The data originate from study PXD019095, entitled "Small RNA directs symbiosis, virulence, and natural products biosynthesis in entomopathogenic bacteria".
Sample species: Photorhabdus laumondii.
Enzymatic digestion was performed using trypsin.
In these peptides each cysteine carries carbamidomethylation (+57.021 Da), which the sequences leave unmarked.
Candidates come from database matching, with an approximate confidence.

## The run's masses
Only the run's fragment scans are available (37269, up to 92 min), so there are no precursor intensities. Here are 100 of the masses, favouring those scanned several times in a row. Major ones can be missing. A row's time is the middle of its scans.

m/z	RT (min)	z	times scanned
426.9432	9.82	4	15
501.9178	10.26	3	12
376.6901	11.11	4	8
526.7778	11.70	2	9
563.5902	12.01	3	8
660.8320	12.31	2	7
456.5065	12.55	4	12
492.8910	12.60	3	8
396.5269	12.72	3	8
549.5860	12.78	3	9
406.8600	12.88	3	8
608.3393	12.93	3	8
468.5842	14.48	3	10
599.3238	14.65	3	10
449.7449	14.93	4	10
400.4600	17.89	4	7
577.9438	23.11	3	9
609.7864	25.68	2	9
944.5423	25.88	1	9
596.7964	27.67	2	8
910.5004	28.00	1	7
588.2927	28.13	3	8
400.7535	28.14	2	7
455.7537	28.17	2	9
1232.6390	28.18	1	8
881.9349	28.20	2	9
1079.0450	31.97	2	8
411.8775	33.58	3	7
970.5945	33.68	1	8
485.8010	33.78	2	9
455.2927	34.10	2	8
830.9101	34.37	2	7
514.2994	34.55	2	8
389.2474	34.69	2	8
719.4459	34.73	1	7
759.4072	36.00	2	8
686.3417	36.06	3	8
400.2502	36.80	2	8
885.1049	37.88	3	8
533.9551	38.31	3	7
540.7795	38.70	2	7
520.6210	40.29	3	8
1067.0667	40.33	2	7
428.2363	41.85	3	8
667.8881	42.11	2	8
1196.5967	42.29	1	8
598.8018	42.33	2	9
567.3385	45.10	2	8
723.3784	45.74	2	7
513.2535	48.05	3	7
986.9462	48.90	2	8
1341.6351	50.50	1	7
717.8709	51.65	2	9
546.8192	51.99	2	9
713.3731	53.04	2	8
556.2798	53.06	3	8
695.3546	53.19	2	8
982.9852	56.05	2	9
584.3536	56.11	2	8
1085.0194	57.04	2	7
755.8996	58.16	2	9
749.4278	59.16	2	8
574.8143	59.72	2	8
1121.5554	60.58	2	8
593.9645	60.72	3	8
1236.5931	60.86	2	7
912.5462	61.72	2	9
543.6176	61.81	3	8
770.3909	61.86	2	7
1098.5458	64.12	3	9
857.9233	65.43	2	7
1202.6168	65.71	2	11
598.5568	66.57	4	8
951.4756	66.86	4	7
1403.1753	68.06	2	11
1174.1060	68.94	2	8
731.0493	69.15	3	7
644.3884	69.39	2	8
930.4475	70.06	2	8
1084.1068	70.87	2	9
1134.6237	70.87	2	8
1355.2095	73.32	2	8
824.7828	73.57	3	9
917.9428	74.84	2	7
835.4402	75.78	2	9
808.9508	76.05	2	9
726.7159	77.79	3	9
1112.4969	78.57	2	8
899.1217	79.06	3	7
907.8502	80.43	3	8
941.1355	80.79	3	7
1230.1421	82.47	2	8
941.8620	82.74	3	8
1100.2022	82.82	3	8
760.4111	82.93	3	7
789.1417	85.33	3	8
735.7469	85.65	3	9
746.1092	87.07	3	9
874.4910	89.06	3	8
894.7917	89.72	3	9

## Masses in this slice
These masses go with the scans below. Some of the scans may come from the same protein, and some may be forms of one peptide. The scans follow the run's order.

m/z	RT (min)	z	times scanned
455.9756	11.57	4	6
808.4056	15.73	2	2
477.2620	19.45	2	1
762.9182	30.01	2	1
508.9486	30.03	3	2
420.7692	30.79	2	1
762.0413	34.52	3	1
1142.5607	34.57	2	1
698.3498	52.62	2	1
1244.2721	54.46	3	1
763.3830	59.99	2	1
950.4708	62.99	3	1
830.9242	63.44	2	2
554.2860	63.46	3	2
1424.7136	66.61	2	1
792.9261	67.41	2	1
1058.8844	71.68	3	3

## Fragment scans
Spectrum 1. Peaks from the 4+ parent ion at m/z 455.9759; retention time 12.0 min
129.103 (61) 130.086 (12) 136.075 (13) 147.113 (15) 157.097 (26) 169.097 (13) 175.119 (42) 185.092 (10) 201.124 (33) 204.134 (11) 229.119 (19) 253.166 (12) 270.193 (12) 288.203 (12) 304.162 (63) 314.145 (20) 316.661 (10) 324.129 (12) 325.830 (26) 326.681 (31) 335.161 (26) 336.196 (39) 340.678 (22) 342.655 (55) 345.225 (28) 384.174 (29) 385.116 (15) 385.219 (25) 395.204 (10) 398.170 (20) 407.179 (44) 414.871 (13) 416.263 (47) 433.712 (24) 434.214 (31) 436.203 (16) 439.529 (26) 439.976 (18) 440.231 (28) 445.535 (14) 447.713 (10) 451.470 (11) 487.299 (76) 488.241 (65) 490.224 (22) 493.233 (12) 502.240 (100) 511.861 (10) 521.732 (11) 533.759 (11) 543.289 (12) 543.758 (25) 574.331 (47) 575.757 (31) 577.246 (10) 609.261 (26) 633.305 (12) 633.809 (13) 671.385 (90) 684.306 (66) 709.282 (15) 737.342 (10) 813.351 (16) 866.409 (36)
Candidates: unassigned

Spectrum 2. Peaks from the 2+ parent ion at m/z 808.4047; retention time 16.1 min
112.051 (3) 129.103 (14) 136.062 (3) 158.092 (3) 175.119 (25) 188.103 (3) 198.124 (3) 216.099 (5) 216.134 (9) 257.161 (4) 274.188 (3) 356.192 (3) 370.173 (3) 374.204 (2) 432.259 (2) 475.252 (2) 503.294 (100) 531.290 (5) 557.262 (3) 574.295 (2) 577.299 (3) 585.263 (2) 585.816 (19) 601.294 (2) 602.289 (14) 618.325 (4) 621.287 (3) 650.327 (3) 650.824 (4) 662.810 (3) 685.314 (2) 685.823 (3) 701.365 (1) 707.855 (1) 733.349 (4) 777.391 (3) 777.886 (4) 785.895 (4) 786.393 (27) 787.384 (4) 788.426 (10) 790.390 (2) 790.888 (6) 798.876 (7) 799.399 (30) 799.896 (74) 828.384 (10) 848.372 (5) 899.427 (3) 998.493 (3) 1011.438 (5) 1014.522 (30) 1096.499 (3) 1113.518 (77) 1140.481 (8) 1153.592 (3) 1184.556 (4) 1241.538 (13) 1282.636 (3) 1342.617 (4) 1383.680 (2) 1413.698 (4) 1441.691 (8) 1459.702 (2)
Candidates:
- NTTERPEAVDAGTVR [high, 99%]
Protein: UDP-N-acetylglucosamine 2-epimerase (wecB, A0A6L9JR82)
Peak assignments: 175.119 -> y1, 274.188 -> y2, 432.259 -> y4, 503.294 -> y5, 618.325 -> y6, 788.426 -> y8, 1014.522 -> y10, 585.816 -> y11++, 216.099 -> b2, 602.289 -> b5, 828.384 -> b7, 899.427 -> b8, 998.493 -> b9, 1113.518 -> b10, 557.262 -> b10++, 1184.556 -> b11, 621.287 -> b12++, 1342.617 -> b13, 1441.691 -> b14, 158.092 -> y1-NH3, 257.161 -> y2-NH3, 601.294 -> y6-NH3, 1153.592 -> y11-NH3, 577.299 -> y11-NH3++, 1282.636 -> y12-NH3, 1383.680 -> y13-NH3, 585.263 -> b5-NH3, 1096.499 -> b10-NH3, 662.810 -> b13-H2O++, 188.103 -> a2, 574.295 -> a5, 1413.698 -> a14, 799.399 -> parent-H2O++, 799.896 -> parent-NH3++

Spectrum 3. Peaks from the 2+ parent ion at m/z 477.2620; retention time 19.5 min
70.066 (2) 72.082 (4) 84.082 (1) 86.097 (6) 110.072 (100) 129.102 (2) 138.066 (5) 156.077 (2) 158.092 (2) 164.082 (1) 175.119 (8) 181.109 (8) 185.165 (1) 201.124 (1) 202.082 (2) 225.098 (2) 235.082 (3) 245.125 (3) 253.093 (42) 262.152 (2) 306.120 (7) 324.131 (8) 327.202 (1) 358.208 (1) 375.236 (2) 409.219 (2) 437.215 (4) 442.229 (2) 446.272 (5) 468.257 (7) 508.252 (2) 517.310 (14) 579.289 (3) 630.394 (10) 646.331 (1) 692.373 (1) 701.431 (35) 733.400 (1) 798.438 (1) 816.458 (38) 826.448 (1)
Candidates:
- HDALAAISR [high, 99%]
Protein: Glycosyltransferase (GPY51_00300, A0A6L9JIB6)
Peak assignments: 175.119 -> y1, 262.152 -> y2, 375.236 -> y3, 446.272 -> y4, 517.310 -> y5, 630.394 -> y6, 701.431 -> y7, 816.458 -> y8, 253.093 -> b2, 324.131 -> b3, 437.215 -> b4, 508.252 -> b5, 579.289 -> b6, 692.373 -> b7, 158.092 -> y1-NH3, 245.125 -> y2-NH3, 358.208 -> y3-NH3, 235.082 -> b2-H2O, 306.120 -> b3-H2O, 225.098 -> a2, 409.219 -> a4, 468.257 -> parent-H2O++, 201.124 -> internal IS, 327.202 -> internal ALAA, 86.097 -> immonium L/I, 110.072 -> immonium H

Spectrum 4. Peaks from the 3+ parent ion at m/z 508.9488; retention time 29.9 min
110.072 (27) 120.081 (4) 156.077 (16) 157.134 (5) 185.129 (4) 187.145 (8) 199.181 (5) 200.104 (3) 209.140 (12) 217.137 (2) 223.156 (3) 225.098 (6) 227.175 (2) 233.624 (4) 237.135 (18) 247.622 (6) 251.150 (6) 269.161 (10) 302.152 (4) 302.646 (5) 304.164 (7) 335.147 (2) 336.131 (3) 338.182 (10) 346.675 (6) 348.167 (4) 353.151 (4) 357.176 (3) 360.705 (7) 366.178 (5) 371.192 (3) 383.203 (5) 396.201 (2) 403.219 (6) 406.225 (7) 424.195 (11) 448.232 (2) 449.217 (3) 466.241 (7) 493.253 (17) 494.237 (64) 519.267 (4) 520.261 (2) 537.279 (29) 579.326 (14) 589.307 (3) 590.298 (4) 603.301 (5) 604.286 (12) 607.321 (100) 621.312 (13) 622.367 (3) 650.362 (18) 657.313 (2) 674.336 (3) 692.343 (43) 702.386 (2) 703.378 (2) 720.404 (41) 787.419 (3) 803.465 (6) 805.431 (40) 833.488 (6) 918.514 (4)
Candidates:
- HVEQLILAQSHIH [high, 99%]
Protein: Glycosyltransferase (GPY51_00300, A0A6L9JIB6)
Peak assignments: 156.077 -> y1, 269.161 -> y2, 406.225 -> y3, 493.253 -> y4, 621.312 -> y5, 692.343 -> y6, 346.675 -> y6++, 805.431 -> y7, 403.219 -> y7++, 918.514 -> y8, 237.135 -> b2, 366.178 -> b3, 494.237 -> b4, 247.622 -> b4++, 607.321 -> b5, 304.164 -> b5++, 720.404 -> b6, 360.705 -> b6++, 833.488 -> b7, 251.150 -> y2-H2O, 603.301 -> y5-H2O, 604.286 -> y5-NH3, 302.152 -> y5-H2O++, 302.646 -> y5-NH3++, 674.336 -> y6-H2O, 787.419 -> y7-H2O, 348.167 -> b3-H2O, 589.307 -> b5-H2O, 590.298 -> b5-NH3, 703.378 -> b6-NH3, 209.140 -> a2, 338.182 -> a3, 466.241 -> a4, 579.326 -> a5, 157.134 -> internal LA-CO, 185.129 -> internal LA, 199.181 -> internal LI-CO, 200.104 -> internal AQ, 225.098 -> internal SH, 227.175 -> internal LI, 335.147 -> internal QSH-H2O, 353.151 -> internal QSH, 357.176 -> internal VEQ, 371.192 -> internal EQL, 424.195 -> internal AQSH, 110.072 -> immonium H

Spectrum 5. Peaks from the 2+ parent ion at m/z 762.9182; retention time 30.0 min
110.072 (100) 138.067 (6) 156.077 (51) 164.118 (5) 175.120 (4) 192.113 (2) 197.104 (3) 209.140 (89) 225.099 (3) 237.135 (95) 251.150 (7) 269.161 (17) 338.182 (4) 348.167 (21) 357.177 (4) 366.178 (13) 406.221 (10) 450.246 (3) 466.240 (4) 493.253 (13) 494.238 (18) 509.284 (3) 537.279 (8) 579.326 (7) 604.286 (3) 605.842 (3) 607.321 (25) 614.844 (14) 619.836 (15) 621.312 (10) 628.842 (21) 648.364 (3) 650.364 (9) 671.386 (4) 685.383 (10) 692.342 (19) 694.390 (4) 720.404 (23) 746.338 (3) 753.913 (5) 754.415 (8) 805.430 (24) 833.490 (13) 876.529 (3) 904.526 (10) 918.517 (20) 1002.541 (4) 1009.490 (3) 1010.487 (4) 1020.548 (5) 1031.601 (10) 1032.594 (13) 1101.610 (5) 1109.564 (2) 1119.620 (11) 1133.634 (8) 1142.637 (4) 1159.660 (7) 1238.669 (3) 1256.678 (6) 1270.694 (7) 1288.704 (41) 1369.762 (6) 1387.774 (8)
Same neutral mass as scan 4, at another charge and at about the same time. The peaks in common include scan 4's y1, y2, y3, y4, y5, y6, y7 and y8.
Candidates:
- HVEQLILAQSHIH [high, 99%]
Protein: Glycosyltransferase (GPY51_00300, A0A6L9JIB6)
Peak assignments: 156.077 -> y1, 269.161 -> y2, 406.221 -> y3, 493.253 -> y4, 621.312 -> y5, 692.342 -> y6, 805.430 -> y7, 918.517 -> y8, 1031.601 -> y9, 1159.660 -> y10, 1288.704 -> y11, 1387.774 -> y12, 694.390 -> y12++, 237.135 -> b2, 366.178 -> b3, 494.238 -> b4, 607.321 -> b5, 720.404 -> b6, 833.490 -> b7, 904.526 -> b8, 1032.594 -> b9, 1119.620 -> b10, 1256.678 -> b11, 628.842 -> b11++, 1369.762 -> b12, 685.383 -> b12++, 138.067 -> y1-H2O, 251.150 -> y2-H2O, 604.286 -> y5-NH3, 1142.637 -> y10-NH3, 1270.694 -> y11-H2O, 348.167 -> b3-H2O, 1101.610 -> b10-H2O, 1238.669 -> b11-H2O, 619.836 -> b11-H2O++, 209.140 -> a2, 338.182 -> a3, 466.240 -> a4, 579.326 -> a5, 876.529 -> a8, 753.913 -> parent-H2O++, 197.104 -> internal SH-CO, 225.099 -> internal SH, 357.177 -> internal VEQ, 110.072 -> immonium H, 754.415 -> parent-H2O++ isotope

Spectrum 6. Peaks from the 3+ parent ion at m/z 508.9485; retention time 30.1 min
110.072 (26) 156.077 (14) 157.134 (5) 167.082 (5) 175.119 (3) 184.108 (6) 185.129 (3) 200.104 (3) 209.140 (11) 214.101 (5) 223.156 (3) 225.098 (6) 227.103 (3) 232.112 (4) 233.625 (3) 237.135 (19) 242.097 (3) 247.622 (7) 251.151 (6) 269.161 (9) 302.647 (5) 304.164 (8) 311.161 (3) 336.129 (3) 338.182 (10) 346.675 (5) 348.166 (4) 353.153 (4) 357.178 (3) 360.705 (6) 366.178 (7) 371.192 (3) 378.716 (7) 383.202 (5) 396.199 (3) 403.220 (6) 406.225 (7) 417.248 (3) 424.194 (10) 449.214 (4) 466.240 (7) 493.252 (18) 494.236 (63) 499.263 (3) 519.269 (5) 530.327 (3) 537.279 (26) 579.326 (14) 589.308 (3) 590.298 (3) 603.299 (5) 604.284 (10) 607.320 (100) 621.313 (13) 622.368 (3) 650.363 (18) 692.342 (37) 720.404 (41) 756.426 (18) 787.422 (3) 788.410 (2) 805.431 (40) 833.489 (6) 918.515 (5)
Same precursor as scan 4 and at about the same time. Shared peaks include that scan's y3, y4, y5, y6, y6++, y7, y7++ and y8.
Candidates:
- HVEQLILAQSHIH [high, 99%]
Protein: Glycosyltransferase (GPY51_00300, A0A6L9JIB6)
Peak assignments: 156.077 -> y1, 269.161 -> y2, 406.225 -> y3, 493.252 -> y4, 621.313 -> y5, 311.161 -> y5++, 692.342 -> y6, 346.675 -> y6++, 805.431 -> y7, 403.220 -> y7++, 918.515 -> y8, 237.135 -> b2, 366.178 -> b3, 494.236 -> b4, 247.622 -> b4++, 607.320 -> b5, 304.164 -> b5++, 720.404 -> b6, 360.705 -> b6++, 833.489 -> b7, 417.248 -> b7++, 251.151 -> y2-H2O, 603.299 -> y5-H2O, 604.284 -> y5-NH3, 302.647 -> y5-NH3++, 787.422 -> y7-H2O, 788.410 -> y7-NH3, 348.166 -> b3-H2O, 589.308 -> b5-H2O, 590.298 -> b5-NH3, 209.140 -> a2, 338.182 -> a3, 466.240 -> a4, 579.326 -> a5, 157.134 -> internal LA-CO, 185.129 -> internal LA, 200.104 -> internal AQ, 225.098 -> internal SH, 353.153 -> internal QSH, 357.178 -> internal VEQ, 371.192 -> internal EQL, 424.194 -> internal AQSH, 110.072 -> immonium H

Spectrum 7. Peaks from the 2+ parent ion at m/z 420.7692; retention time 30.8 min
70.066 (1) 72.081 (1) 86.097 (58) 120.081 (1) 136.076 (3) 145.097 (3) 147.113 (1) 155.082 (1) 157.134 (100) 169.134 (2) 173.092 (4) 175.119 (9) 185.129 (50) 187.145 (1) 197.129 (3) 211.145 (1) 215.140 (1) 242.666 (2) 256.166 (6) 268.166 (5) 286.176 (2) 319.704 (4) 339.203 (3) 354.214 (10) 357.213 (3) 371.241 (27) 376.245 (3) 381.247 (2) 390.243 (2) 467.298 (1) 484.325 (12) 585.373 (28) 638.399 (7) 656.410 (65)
Candidates:
- ALATLPVR [high, 99%]
Protein: Glycosyltransferase (GPY51_00300, A0A6L9JIB6)
Peak assignments: 175.119 -> y1, 371.241 -> y3, 484.325 -> y4, 242.666 -> y4++, 585.373 -> y5, 656.410 -> y6, 185.129 -> b2, 256.166 -> b3, 357.213 -> b4, 354.214 -> y3-NH3, 467.298 -> y4-NH3, 638.399 -> y6-H2O, 319.704 -> y6-H2O++, 376.245 -> y7-H2O++, 339.203 -> b4-H2O, 157.134 -> a2, 145.097 -> internal AT-CO, 155.082 -> internal AT-H2O, 169.134 -> internal PV-CO, 173.092 -> internal AT, 187.145 -> internal TL-CO, 197.129 -> internal PV, 211.145 -> internal LP, 215.140 -> internal TL, 268.166 -> internal LAT-H2O, 286.176 -> internal LAT, 70.066 -> immonium P, 72.081 -> immonium V, 86.097 -> immonium L/I

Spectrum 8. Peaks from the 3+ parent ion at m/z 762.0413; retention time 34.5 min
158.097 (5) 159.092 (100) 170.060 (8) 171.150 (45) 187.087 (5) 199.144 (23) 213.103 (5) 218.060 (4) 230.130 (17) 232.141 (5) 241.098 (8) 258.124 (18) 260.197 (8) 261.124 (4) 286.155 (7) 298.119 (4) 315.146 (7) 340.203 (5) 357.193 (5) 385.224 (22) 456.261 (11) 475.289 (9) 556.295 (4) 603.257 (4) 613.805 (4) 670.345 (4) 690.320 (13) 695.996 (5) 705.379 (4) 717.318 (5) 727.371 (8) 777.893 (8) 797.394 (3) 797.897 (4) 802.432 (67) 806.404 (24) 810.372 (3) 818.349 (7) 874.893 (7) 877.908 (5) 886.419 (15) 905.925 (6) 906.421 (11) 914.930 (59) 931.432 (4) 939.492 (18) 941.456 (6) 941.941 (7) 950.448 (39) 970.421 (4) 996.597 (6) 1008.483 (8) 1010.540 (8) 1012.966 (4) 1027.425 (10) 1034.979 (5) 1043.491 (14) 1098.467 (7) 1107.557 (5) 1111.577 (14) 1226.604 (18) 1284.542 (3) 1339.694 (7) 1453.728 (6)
Candidates:
- VVWAGCGTNLDTAHPTESQLK [high, 99%]
Protein: Glycosyltransferase (GPY51_00300, A0A6L9JIB6)
Peak assignments: 260.197 -> y2, 475.289 -> y4, 705.379 -> y6, 802.432 -> y7, 939.492 -> y8, 1111.577 -> y10, 556.295 -> y10++, 1226.604 -> y11, 613.805 -> y11++, 1339.694 -> y12, 670.345 -> y12++, 1453.728 -> y13, 727.371 -> y13++, 777.893 -> y14++, 806.404 -> y15++, 886.419 -> y16++, 914.930 -> y17++, 950.448 -> y18++, 1043.491 -> y19++, 695.996 -> y19+++, 199.144 -> b2, 385.224 -> b3, 456.261 -> b4, 1012.966 -> b19++, 797.394 -> y15-H2O++, 797.897 -> y15-NH3++, 877.908 -> y16-NH3++, 905.925 -> y17-H2O++, 906.421 -> y17-NH3++, 941.941 -> y18-NH3++, 1034.979 -> y19-NH3++, 171.150 -> a2, 218.060 -> internal GC, 230.130 -> internal WA-CO, 258.124 -> internal WA, 286.155 -> internal VW, 315.146 -> internal WAG, 357.193 -> internal VWA, 159.092 -> immonium W

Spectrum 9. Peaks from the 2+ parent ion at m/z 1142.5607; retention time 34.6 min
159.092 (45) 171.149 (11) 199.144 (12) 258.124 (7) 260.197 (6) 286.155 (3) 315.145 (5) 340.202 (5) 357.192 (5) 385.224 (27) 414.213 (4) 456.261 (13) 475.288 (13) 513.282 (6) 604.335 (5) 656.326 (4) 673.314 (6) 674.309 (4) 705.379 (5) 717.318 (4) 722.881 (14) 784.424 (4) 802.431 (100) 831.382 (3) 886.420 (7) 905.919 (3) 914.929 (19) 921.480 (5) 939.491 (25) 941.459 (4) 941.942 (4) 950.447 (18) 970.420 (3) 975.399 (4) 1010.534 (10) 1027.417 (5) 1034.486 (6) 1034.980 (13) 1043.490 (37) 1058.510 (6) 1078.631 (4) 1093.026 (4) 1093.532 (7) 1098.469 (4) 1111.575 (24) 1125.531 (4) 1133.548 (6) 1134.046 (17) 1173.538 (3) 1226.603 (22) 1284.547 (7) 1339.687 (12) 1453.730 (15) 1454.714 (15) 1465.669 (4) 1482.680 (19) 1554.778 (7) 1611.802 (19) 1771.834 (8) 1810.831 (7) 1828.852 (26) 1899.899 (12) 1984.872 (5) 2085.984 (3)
The same neutral mass as scan 8, at another charge and at about the same time. Shared peaks include scan 8's y10, y11, y12, y13, y16++, y17++, y18++ and y19++.
Candidates:
- VVWAGCGTNLDTAHPTESQLK [high, 99%]
Protein: Glycosyltransferase (GPY51_00300, A0A6L9JIB6)
Peak assignments: 260.197 -> y2, 475.288 -> y4, 604.335 -> y5, 705.379 -> y6, 802.431 -> y7, 939.491 -> y8, 1010.534 -> y9, 1111.575 -> y10, 1226.603 -> y11, 1339.687 -> y12, 1453.730 -> y13, 1554.778 -> y14, 1611.802 -> y15, 1771.834 -> y16, 886.420 -> y16++, 1828.852 -> y17, 914.929 -> y17++, 1899.899 -> y18, 950.447 -> y18++, 2085.984 -> y19, 1043.490 -> y19++, 1093.026 -> y20++, 199.144 -> b2, 385.224 -> b3, 456.261 -> b4, 513.282 -> b5, 673.314 -> b6, 831.382 -> b8, 1058.510 -> b10, 1173.538 -> b11, 1482.680 -> b14, 784.424 -> y7-H2O, 921.480 -> y8-H2O, 1810.831 -> y17-H2O, 905.919 -> y17-H2O++, 941.942 -> y18-NH3++, 1034.486 -> y19-H2O++, 1034.980 -> y19-NH3++, 171.149 -> a2, 1133.548 -> parent-H2O++, 1134.046 -> parent-NH3++, 258.124 -> internal WA, 286.155 -> internal VW, 315.145 -> internal WAG, 357.192 -> internal VWA, 414.213 -> internal VWAG, 656.326 -> internal PTESQL, 159.092 -> immonium W, 674.309 -> b6 isotope, 1093.532 -> y20++ isotope, 1454.714 -> y13 isotope

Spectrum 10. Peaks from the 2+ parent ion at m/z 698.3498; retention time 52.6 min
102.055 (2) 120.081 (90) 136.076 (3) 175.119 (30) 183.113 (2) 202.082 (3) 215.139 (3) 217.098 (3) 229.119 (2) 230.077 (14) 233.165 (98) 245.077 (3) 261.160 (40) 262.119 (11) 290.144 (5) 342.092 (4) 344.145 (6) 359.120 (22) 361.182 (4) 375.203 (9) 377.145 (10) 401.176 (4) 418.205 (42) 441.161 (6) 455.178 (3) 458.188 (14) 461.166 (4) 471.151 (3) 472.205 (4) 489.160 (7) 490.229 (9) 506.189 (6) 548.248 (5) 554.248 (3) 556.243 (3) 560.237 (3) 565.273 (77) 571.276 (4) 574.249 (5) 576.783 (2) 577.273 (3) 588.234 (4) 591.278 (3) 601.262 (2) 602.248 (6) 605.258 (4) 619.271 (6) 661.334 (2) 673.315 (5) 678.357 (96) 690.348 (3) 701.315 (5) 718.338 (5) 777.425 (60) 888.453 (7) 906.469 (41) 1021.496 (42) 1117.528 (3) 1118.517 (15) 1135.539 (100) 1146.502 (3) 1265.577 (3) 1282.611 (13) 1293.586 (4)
Candidates:
- LFNDEVIFGADR [high, 99%]
Protein: Glycosyltransferase (GPY51_00300, A0A6L9JIB6)
Peak assignments: 175.119 -> y1, 290.144 -> y2, 361.182 -> y3, 418.205 -> y4, 565.273 -> y5, 678.357 -> y6, 777.425 -> y7, 906.469 -> y8, 1021.496 -> y9, 1135.539 -> y10, 1282.611 -> y11, 261.160 -> b2, 375.203 -> b3, 490.229 -> b4, 619.271 -> b5, 718.338 -> b6, 401.176 -> y4-NH3, 548.248 -> y5-NH3, 661.334 -> y6-NH3, 888.453 -> y8-H2O, 1117.528 -> y10-H2O, 1118.517 -> y10-NH3, 1265.577 -> y11-NH3, 601.262 -> b5-H2O, 602.248 -> b5-NH3, 701.315 -> b6-NH3, 233.165 -> a2, 591.278 -> a5, 690.348 -> a6, 202.082 -> internal ND-CO, 229.119 -> internal EV, 230.077 -> internal ND, 245.077 -> internal DE, 262.119 -> internal FN, 344.145 -> internal DEV, 359.120 -> internal NDE, 377.145 -> internal FND, 458.188 -> internal NDEV, 506.189 -> internal FNDE, 102.055 -> immonium E, 120.081 -> immonium F

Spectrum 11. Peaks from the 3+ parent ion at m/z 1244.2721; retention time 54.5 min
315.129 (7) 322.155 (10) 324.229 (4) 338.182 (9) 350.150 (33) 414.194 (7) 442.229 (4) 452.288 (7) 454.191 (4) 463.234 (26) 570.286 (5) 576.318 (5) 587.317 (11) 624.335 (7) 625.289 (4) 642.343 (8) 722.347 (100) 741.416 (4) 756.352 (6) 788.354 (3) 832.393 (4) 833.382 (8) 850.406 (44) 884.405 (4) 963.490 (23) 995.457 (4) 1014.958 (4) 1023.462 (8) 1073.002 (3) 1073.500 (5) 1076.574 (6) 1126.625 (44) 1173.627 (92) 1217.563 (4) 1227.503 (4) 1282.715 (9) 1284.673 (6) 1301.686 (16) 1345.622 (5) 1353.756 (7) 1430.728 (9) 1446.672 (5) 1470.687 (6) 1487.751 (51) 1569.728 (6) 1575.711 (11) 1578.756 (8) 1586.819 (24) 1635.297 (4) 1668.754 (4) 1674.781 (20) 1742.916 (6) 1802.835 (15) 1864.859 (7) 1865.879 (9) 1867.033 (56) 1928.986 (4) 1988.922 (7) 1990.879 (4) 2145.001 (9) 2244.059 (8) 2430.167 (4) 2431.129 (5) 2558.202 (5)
Candidates:
- YWLITNSDSHQTEVQGEGVVGEQPIIQPGTEYR [high, 99%]
Protein: Protein ApaG (apaG, Q7N8V8)
Peak assignments: 338.182 -> y2, 625.289 -> y5, 722.347 -> y6, 850.406 -> y7, 963.490 -> y8, 1076.574 -> y9, 1173.627 -> y10, 587.317 -> y10++, 1301.686 -> y11, 1430.728 -> y12, 1487.751 -> y13, 1586.819 -> y14, 1742.916 -> y16, 1928.986 -> y18, 350.150 -> b2, 463.234 -> b3, 576.318 -> b4, 1217.563 -> b10, 1345.622 -> b11, 1446.672 -> b12, 1575.711 -> b13, 788.354 -> b13++, 1674.781 -> b14, 1802.835 -> b15, 1023.462 -> b18++, 2145.001 -> b19, 1073.002 -> b19++, 2244.059 -> b20, 2558.202 -> b23, 832.393 -> y7-H2O, 833.382 -> y7-NH3, 642.343 -> y11-H2O++, 1569.728 -> y29-NH3++, 1014.958 -> b18-NH3++, 322.155 -> a2, 315.129 -> internal QGE, 324.229 -> internal PII, 414.194 -> internal EVQG, 452.288 -> internal QPII, 1073.500 -> b19++ isotope

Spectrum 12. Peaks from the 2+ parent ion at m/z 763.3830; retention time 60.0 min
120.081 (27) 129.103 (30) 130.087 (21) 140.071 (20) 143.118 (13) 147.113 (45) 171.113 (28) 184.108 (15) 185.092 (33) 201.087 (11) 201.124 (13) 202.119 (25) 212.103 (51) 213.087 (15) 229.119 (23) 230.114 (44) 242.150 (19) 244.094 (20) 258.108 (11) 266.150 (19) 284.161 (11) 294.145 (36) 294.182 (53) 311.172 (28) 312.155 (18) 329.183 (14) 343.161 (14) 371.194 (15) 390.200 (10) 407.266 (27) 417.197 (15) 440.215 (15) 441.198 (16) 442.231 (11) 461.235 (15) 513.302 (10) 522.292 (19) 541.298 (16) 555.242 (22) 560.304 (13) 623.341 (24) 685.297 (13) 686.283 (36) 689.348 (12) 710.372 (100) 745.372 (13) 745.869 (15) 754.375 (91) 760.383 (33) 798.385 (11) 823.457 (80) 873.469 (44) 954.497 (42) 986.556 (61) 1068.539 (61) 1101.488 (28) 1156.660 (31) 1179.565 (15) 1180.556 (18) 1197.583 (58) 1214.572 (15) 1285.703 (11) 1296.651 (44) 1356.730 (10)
Candidates:
- QTVENMLSTDLFK [high, 99%]
Protein: Glycosyltransferase (GPY51_00300, A0A6L9JIB6)
Peak assignments: 147.113 -> y1, 294.182 -> y2, 407.266 -> y3, 522.292 -> y4, 623.341 -> y5, 710.372 -> y6, 823.457 -> y7, 954.497 -> y8, 1068.539 -> y9, 1197.583 -> y10, 1296.651 -> y11, 230.114 -> b2, 329.183 -> b3, 129.103 -> y1-H2O, 130.087 -> y1-NH3, 1179.565 -> y10-H2O, 1180.556 -> y10-NH3, 212.103 -> b2-H2O, 213.087 -> b2-NH3, 311.172 -> b3-H2O, 312.155 -> b3-NH3, 440.215 -> b4-H2O, 441.198 -> b4-NH3, 555.242 -> b5-NH3, 685.297 -> b6-H2O, 686.283 -> b6-NH3, 798.385 -> b7-H2O, 1101.488 -> b10-H2O, 1214.572 -> b11-H2O, 202.119 -> a2, 754.375 -> parent-H2O++, 201.124 -> internal TV, 229.119 -> internal VE, 244.094 -> internal EN, 343.161 -> internal VEN, 417.197 -> internal LSTD, 120.081 -> immonium F
Likely interfering peptide: VAAEGIILAEVAADGK, charge 2, m/z 763.93; its peaks: 171.113 -> b2, 242.150 -> b3, 371.194 -> b4, 390.200 -> y4, 461.235 -> y5, 541.298 -> b6, 560.304 -> y6, 689.348 -> y7, 760.383 -> y8, 873.469 -> y9, 986.556 -> y10, 1156.660 -> y12, 1285.703 -> y13, 1356.730 -> y14

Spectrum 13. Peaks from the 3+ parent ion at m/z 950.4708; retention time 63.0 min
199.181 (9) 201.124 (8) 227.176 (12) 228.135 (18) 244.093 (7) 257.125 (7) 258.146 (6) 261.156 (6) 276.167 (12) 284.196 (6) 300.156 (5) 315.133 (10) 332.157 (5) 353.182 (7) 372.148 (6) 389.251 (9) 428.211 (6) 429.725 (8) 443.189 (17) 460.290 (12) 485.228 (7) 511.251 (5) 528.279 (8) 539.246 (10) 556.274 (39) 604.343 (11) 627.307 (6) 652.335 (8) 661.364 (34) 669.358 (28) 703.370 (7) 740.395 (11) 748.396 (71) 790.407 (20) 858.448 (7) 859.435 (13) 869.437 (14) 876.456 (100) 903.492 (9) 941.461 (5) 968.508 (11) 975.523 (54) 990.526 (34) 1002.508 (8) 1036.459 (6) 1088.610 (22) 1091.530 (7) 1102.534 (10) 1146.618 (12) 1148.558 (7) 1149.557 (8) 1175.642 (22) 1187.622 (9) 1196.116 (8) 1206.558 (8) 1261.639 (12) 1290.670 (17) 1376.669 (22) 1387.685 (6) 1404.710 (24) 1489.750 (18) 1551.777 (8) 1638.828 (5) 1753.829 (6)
Candidates:
- ADQQLIAEVQDSFNN[+0.9840]SLVQSGGSALTR [fairly high, 95%]
- ADQQLIAEVQDSFN[+0.9840]NSLVQSGGSALTR [very low, 5%]
The fragments leave the site open.
Protein: Glycosyltransferase (GPY51_00300, A0A6L9JIB6)
Peak assignments (best match): 276.167 -> y2, 389.251 -> y3, 460.290 -> y4, 604.343 -> y6, 661.364 -> y7, 748.396 -> y8, 876.456 -> y9, 975.523 -> y10, 1088.610 -> y11, 1175.642 -> y12, 1290.670 -> y13, 1404.710 -> y14, 1551.777 -> y15, 1753.829 -> y17, 941.461 -> y18++, 315.133 -> b3, 443.189 -> b4, 556.274 -> b5, 669.358 -> b6, 740.395 -> b7, 869.437 -> b8, 968.508 -> b9, 858.448 -> y9-H2O, 859.435 -> y9-NH3, 429.725 -> y9-H2O++, 1387.685 -> y14-NH3, 539.246 -> b5-NH3, 652.335 -> b6-NH3, 528.279 -> a5, 199.181 -> internal LI-CO, 201.124 -> internal SL, 227.176 -> internal LI, 228.135 -> internal VQ, 244.093 -> internal DQ, 257.125 -> internal QQ, 300.156 -> internal AEV, 372.148 -> internal DQQ, 428.211 -> internal AEVQ

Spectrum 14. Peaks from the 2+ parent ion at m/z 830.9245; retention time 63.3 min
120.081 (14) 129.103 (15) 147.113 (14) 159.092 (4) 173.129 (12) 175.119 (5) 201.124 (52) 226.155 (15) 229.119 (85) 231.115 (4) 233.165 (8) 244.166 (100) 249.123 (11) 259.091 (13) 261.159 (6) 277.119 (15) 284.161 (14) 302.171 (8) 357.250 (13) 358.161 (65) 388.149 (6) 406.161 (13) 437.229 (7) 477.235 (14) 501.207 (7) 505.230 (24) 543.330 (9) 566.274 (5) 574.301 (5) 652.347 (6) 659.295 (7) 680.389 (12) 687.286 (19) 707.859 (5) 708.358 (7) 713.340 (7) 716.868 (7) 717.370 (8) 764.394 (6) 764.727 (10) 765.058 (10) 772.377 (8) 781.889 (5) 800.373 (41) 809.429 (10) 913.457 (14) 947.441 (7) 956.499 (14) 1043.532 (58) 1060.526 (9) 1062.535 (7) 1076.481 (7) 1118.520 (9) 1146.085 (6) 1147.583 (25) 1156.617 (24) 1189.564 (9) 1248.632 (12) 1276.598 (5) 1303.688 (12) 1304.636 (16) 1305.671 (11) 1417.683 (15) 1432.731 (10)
Candidates:
- VEEFISFEHWLPK [high, 99%]
Protein: Glycosyltransferase (GPY51_00300, A0A6L9JIB6)
Peak assignments: 147.113 -> y1, 244.166 -> y2, 357.250 -> y3, 543.330 -> y4, 680.389 -> y5, 809.429 -> y6, 956.499 -> y7, 1043.532 -> y8, 1156.617 -> y9, 1303.688 -> y10, 652.347 -> y10++, 1432.731 -> y11, 716.868 -> y11++, 229.119 -> b2, 358.161 -> b3, 505.230 -> b4, 1118.520 -> b9, 1417.683 -> b11, 129.103 -> y1-H2O, 226.155 -> y2-H2O, 707.859 -> y11-H2O++, 708.358 -> y11-NH3++, 772.377 -> y12-H2O++, 201.124 -> a2, 477.235 -> a4, 233.165 -> internal FI-CO, 249.123 -> internal EF-CO, 259.091 -> internal EE, 261.159 -> internal FI, 277.119 -> internal EF, 388.149 -> internal EEF-H2O, 406.161 -> internal EEF, 437.229 -> internal HWL, 501.207 -> internal SFEH, 566.274 -> internal EHWL, 120.081 -> immonium F, 159.092 -> immonium W, 717.370 -> y11++ isotope

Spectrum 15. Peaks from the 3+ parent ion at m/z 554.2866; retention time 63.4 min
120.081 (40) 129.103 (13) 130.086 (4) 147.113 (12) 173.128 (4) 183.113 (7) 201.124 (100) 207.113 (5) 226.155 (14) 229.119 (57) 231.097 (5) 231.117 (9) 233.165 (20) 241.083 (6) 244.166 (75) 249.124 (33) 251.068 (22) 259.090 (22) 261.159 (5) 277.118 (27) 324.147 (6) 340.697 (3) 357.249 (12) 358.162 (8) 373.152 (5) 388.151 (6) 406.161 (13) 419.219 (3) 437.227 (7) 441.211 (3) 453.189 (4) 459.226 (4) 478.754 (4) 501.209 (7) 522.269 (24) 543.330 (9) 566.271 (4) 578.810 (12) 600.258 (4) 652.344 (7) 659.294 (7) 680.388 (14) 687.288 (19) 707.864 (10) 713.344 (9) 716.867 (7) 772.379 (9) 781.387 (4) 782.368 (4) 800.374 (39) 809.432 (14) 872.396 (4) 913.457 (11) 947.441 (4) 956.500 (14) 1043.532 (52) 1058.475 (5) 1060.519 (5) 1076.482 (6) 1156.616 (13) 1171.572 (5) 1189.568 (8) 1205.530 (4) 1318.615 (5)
Same neutral mass as scan 14, in a different charge state and at about the same time. The peaks in common include that scan's y4, y5, y6, y7, y8, y9, y10++ and y11++.
Candidates:
- VEEFISFEHWLPK [high, 99%]
Protein: Glycosyltransferase (GPY51_00300, A0A6L9JIB6)
Peak assignments: 147.113 -> y1, 244.166 -> y2, 357.249 -> y3, 543.330 -> y4, 680.388 -> y5, 340.697 -> y5++, 809.432 -> y6, 956.500 -> y7, 478.754 -> y7++, 1043.532 -> y8, 522.269 -> y8++, 1156.616 -> y9, 578.810 -> y9++, 652.344 -> y10++, 716.867 -> y11++, 781.387 -> y12++, 229.119 -> b2, 358.162 -> b3, 129.103 -> y1-H2O, 130.086 -> y1-NH3, 226.155 -> y2-H2O, 707.864 -> y11-H2O++, 772.379 -> y12-H2O++, 201.124 -> a2, 231.097 -> internal EE-CO, 233.165 -> internal FI-CO, 241.083 -> internal EE-H2O, 249.124 -> internal EF-CO, 259.090 -> internal EE, 261.159 -> internal FI, 277.118 -> internal EF, 324.147 -> internal HW, 388.151 -> internal EEF-H2O, 406.161 -> internal EEF, 437.227 -> internal HWL, 453.189 -> internal EHW, 501.209 -> internal SFEH, 566.271 -> internal EHWL, 600.258 -> internal FEHW, 120.081 -> immonium F

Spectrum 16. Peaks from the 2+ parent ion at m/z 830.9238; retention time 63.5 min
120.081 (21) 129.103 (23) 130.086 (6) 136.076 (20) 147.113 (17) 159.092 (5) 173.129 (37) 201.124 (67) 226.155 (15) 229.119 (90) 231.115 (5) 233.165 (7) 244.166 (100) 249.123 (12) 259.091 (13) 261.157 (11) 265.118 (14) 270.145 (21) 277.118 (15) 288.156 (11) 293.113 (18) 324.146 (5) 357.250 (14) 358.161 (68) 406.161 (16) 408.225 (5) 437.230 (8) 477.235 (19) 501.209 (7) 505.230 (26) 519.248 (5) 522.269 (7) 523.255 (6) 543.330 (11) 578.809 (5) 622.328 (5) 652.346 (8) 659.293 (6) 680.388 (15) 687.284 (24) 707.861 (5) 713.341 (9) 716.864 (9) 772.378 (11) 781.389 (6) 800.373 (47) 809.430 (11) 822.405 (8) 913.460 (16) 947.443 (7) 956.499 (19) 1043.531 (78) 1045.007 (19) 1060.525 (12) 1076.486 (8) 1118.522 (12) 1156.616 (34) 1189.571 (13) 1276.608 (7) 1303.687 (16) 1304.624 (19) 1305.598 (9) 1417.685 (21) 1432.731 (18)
The same precursor as scan 14 and at about the same time. Shared peaks include that scan's y6, y7, y8, y9, y10, y10++, y11 and y11++.
Candidates:
- VEEFISFEHWLPK [high, 99%]
Protein: Glycosyltransferase (GPY51_00300, A0A6L9JIB6)
Peak assignments: 147.113 -> y1, 244.166 -> y2, 357.250 -> y3, 543.330 -> y4, 680.388 -> y5, 809.430 -> y6, 956.499 -> y7, 1043.531 -> y8, 522.269 -> y8++, 1156.616 -> y9, 578.809 -> y9++, 1303.687 -> y10, 652.346 -> y10++, 1432.731 -> y11, 716.864 -> y11++, 781.389 -> y12++, 229.119 -> b2, 358.161 -> b3, 505.230 -> b4, 1118.522 -> b9, 1417.685 -> b11, 129.103 -> y1-H2O, 130.086 -> y1-NH3, 226.155 -> y2-H2O, 707.861 -> y11-H2O++, 772.378 -> y12-H2O++, 201.124 -> a2, 477.235 -> a4, 822.405 -> parent-NH3++, 233.165 -> internal FI-CO, 249.123 -> internal EF-CO, 259.091 -> internal EE, 261.157 -> internal FI, 277.118 -> internal EF, 324.146 -> internal HW, 406.161 -> internal EEF, 437.230 -> internal HWL, 501.209 -> internal SFEH, 519.248 -> internal EEFI, 120.081 -> immonium F, 159.092 -> immonium W

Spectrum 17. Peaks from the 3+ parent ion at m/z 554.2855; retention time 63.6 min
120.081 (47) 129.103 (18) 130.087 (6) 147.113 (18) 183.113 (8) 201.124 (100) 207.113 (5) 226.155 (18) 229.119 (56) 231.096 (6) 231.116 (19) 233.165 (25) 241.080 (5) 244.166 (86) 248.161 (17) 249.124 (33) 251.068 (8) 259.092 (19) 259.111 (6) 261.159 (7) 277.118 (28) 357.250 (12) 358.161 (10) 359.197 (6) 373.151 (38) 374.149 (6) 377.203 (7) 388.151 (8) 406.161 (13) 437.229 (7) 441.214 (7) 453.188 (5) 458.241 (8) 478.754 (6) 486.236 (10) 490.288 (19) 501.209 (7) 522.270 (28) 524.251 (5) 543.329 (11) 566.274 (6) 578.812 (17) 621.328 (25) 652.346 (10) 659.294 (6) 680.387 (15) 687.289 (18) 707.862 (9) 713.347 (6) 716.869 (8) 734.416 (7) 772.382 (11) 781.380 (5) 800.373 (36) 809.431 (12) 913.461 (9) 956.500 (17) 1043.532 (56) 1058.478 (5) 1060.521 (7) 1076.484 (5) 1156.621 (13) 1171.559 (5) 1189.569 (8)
Same neutral mass as scan 14, at another charge and at about the same time. Shared peaks include scan 14's y4, y5, y6, y7, y8, y9, y10++ and y11++.
Candidates:
- VEEFISFEHWLPK [high, 99%]
Protein: Glycosyltransferase (GPY51_00300, A0A6L9JIB6)
Peak assignments: 147.113 -> y1, 244.166 -> y2, 357.250 -> y3, 543.329 -> y4, 680.387 -> y5, 809.431 -> y6, 956.500 -> y7, 478.754 -> y7++, 1043.532 -> y8, 522.270 -> y8++, 1156.621 -> y9, 578.812 -> y9++, 652.346 -> y10++, 716.869 -> y11++, 229.119 -> b2, 358.161 -> b3, 129.103 -> y1-H2O, 130.087 -> y1-NH3, 226.155 -> y2-H2O, 707.862 -> y11-H2O++, 772.382 -> y12-H2O++, 201.124 -> a2, 231.096 -> internal EE-CO, 233.165 -> internal FI-CO, 241.080 -> internal EE-H2O, 249.124 -> internal EF-CO, 259.092 -> internal EE, 259.111 -> internal EF-H2O, 261.159 -> internal FI, 277.118 -> internal EF, 388.151 -> internal EEF-H2O, 406.161 -> internal EEF, 437.229 -> internal HWL, 453.188 -> internal EHW, 501.209 -> internal SFEH, 566.274 -> internal EHWL, 120.081 -> immonium F

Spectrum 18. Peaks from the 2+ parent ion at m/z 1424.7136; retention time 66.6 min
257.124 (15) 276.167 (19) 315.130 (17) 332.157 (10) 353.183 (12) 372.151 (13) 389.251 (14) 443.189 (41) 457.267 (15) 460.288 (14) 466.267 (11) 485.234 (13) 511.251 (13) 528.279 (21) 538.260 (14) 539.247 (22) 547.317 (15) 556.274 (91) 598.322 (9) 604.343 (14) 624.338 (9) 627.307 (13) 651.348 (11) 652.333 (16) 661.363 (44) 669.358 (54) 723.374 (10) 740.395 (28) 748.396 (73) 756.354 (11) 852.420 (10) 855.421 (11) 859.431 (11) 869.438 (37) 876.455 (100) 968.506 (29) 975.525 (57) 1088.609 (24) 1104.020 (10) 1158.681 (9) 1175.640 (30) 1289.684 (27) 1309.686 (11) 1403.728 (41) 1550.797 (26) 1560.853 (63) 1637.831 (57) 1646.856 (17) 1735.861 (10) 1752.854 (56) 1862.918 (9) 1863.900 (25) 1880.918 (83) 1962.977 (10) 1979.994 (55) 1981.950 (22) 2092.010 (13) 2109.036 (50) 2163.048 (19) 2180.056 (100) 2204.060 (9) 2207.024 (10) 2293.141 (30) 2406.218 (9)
Relative to scan 13, this peptide measures about 0.98 Da lighter. The peaks in common include that scan's y4, y6, y7, y8, y9, y10, y11 and y12. Shifted by that mass: scan 13's y13 to 1289.684, y14 to 1403.728, y15 to 1550.797, y17 to 1752.854.
Candidates:
- ADQQLIAEVQDSFNNSLVQSGGSALTR [high, 99%]
Protein: Glycosyltransferase (GPY51_00300, A0A6L9JIB6)
Peak assignments: 276.167 -> y2, 389.251 -> y3, 460.288 -> y4, 547.317 -> y5, 604.343 -> y6, 661.363 -> y7, 748.396 -> y8, 876.455 -> y9, 975.525 -> y10, 1088.609 -> y11, 1175.640 -> y12, 1289.684 -> y13, 1403.728 -> y14, 1550.797 -> y15, 1637.831 -> y16, 1752.854 -> y17, 1880.918 -> y18, 1979.994 -> y19, 2109.036 -> y20, 2180.056 -> y21, 2293.141 -> y22, 2406.218 -> y23, 315.130 -> b3, 443.189 -> b4, 556.274 -> b5, 669.358 -> b6, 740.395 -> b7, 869.438 -> b8, 968.506 -> b9, 859.431 -> y9-NH3, 1862.918 -> y18-H2O, 1863.900 -> y18-NH3, 2092.010 -> y20-NH3, 2163.048 -> y21-NH3, 538.260 -> b5-H2O, 539.247 -> b5-NH3, 651.348 -> b6-H2O, 652.333 -> b6-NH3, 723.374 -> b7-NH3, 528.279 -> a5, 257.124 -> internal QQ, 372.151 -> internal DQQ, 485.234 -> internal DQQL

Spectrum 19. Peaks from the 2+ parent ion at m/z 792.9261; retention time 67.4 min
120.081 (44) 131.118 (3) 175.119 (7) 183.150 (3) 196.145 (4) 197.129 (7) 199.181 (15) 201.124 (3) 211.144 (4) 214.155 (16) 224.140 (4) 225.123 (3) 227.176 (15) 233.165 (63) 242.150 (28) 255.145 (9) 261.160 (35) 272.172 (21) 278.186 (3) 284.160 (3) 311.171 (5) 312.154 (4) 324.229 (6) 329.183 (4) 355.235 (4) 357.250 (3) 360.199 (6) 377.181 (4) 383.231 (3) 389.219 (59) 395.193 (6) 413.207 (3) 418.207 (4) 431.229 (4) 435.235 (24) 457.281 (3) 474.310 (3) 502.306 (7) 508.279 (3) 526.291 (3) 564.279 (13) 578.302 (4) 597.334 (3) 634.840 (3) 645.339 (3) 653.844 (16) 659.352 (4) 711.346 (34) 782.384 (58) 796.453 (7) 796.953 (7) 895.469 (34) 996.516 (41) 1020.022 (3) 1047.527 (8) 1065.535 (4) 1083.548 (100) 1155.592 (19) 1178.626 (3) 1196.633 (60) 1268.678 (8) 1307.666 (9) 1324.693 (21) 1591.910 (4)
Candidates:
- FLQLSTLAFEYPR [high, 99%]
Protein: Glycosyltransferase (GPY51_00300, A0A6L9JIB6)
Peak assignments: 175.119 -> y1, 272.172 -> y2, 435.235 -> y3, 564.279 -> y4, 711.346 -> y5, 782.384 -> y6, 895.469 -> y7, 996.516 -> y8, 1083.548 -> y9, 1196.633 -> y10, 1324.693 -> y11, 261.160 -> b2, 389.219 -> b3, 502.306 -> b4, 255.145 -> y2-NH3, 418.207 -> y3-NH3, 1065.535 -> y9-H2O, 1178.626 -> y10-H2O, 1307.666 -> y11-NH3, 653.844 -> y11-H2O++, 233.165 -> a2, 474.310 -> a4, 201.124 -> internal LS, 214.155 -> internal LQ-CO, 242.150 -> internal LQ, 311.171 -> internal QLS-H2O, 329.183 -> internal QLS, 355.235 -> internal LQL, 120.081 -> immonium F
Likely interfering peptide: LLISEACPLILPYHVALDNAR, charge 3, m/z 793.44; its peaks: 227.176 -> b2, 360.199 -> y3, 659.352 -> y6, 1155.592 -> y10, 1268.678 -> y11, 1591.910 -> y14

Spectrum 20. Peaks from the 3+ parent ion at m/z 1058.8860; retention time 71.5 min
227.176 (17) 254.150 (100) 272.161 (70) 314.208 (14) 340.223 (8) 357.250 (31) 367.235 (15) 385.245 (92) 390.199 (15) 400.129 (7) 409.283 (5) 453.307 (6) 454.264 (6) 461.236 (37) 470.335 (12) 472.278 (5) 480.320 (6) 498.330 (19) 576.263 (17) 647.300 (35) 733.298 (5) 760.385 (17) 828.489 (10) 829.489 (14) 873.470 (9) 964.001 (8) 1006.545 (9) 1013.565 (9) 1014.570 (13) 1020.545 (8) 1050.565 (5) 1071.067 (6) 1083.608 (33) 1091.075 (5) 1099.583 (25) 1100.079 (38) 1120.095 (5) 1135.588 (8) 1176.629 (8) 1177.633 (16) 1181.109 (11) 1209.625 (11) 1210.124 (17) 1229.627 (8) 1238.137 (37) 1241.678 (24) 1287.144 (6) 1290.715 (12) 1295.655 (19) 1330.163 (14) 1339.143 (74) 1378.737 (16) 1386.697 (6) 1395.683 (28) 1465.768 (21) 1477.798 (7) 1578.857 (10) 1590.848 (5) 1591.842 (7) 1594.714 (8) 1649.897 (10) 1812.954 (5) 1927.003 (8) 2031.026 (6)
Candidates:
- ASLLISN[+0.9840]GGYGTINYALSHGTPLLIADAGEGK [high, 99%]
Protein: Glycosyltransferase (GPY51_00300, A0A6L9JIB6)
Peak assignments: 390.199 -> y4, 461.236 -> y5, 576.263 -> y6, 647.300 -> y7, 760.385 -> y8, 873.470 -> y9, 1083.608 -> y11, 1241.678 -> y13, 1378.737 -> y14, 1465.768 -> y15, 1578.857 -> y16, 1649.897 -> y17, 1812.954 -> y18, 1927.003 -> y19, 964.001 -> y19++, 1020.545 -> y20++, 1071.067 -> y21++, 1099.583 -> y22++, 1181.109 -> y23++, 1209.625 -> y24++, 1238.137 -> y25++, 1295.655 -> y26++, 272.161 -> b3, 385.245 -> b4, 498.330 -> b5, 1091.075 -> y22-NH3++, 1229.627 -> y25-NH3++, 1287.144 -> y26-NH3++, 1330.163 -> y27-H2O++, 1386.697 -> y28-H2O++, 254.150 -> b3-H2O, 367.235 -> b4-H2O, 480.320 -> b5-H2O, 357.250 -> a4, 470.335 -> a5, 227.176 -> internal LL, 314.208 -> internal SLL, 1100.079 -> y22++ isotope, 1210.124 -> y24++ isotope

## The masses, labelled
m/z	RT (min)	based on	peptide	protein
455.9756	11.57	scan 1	unassigned	-
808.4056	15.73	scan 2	NTTERPEAVDAGTVR	wecB
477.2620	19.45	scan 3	HDALAAISR	Glycosyltransferase (A0A6L9JIB6)
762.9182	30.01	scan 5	HVEQLILAQSHIH	Glycosyltransferase (A0A6L9JIB6)
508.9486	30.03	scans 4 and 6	HVEQLILAQSHIH	Glycosyltransferase (A0A6L9JIB6)
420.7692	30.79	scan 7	ALATLPVR	Glycosyltransferase (A0A6L9JIB6)
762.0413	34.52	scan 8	VVWAGCGTNLDTAHPTESQLK	Glycosyltransferase (A0A6L9JIB6)
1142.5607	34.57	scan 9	VVWAGCGTNLDTAHPTESQLK	Glycosyltransferase (A0A6L9JIB6)
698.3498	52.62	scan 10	LFNDEVIFGADR	Glycosyltransferase (A0A6L9JIB6)
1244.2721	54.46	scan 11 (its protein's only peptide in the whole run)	YWLITNSDSHQTEVQGEGVVGEQPIIQPGTEYR	apaG (rests on one peptide)
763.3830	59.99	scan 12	QTVENMLSTDLFK	Glycosyltransferase (A0A6L9JIB6)
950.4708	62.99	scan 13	ADQQLIAEVQDSFNN[+0.9840]SLVQSGGSALTR (site uncertain)	Glycosyltransferase (A0A6L9JIB6)
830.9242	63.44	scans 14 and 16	VEEFISFEHWLPK	Glycosyltransferase (A0A6L9JIB6)
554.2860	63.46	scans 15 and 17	VEEFISFEHWLPK	Glycosyltransferase (A0A6L9JIB6)
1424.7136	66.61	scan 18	ADQQLIAEVQDSFNNSLVQSGGSALTR	Glycosyltransferase (A0A6L9JIB6)
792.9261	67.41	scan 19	FLQLSTLAFEYPR	Glycosyltransferase (A0A6L9JIB6)
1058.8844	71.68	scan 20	ASLLISN[+0.9840]GGYGTINYALSHGTPLLIADAGEGK	Glycosyltransferase (A0A6L9JIB6)

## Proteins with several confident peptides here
- Scans 3, 4, 5, 6, 7, 8, 9, 10, 12, 13, 14, 15, 16, 17, 18, 19 and 20: 10 peptides of Glycosyltransferase (GPY51_00300, A0A6L9JIB6). These scans cover residues 176-227, 284-291, 314-358, 365-398 and 411-432 of its 432 residues.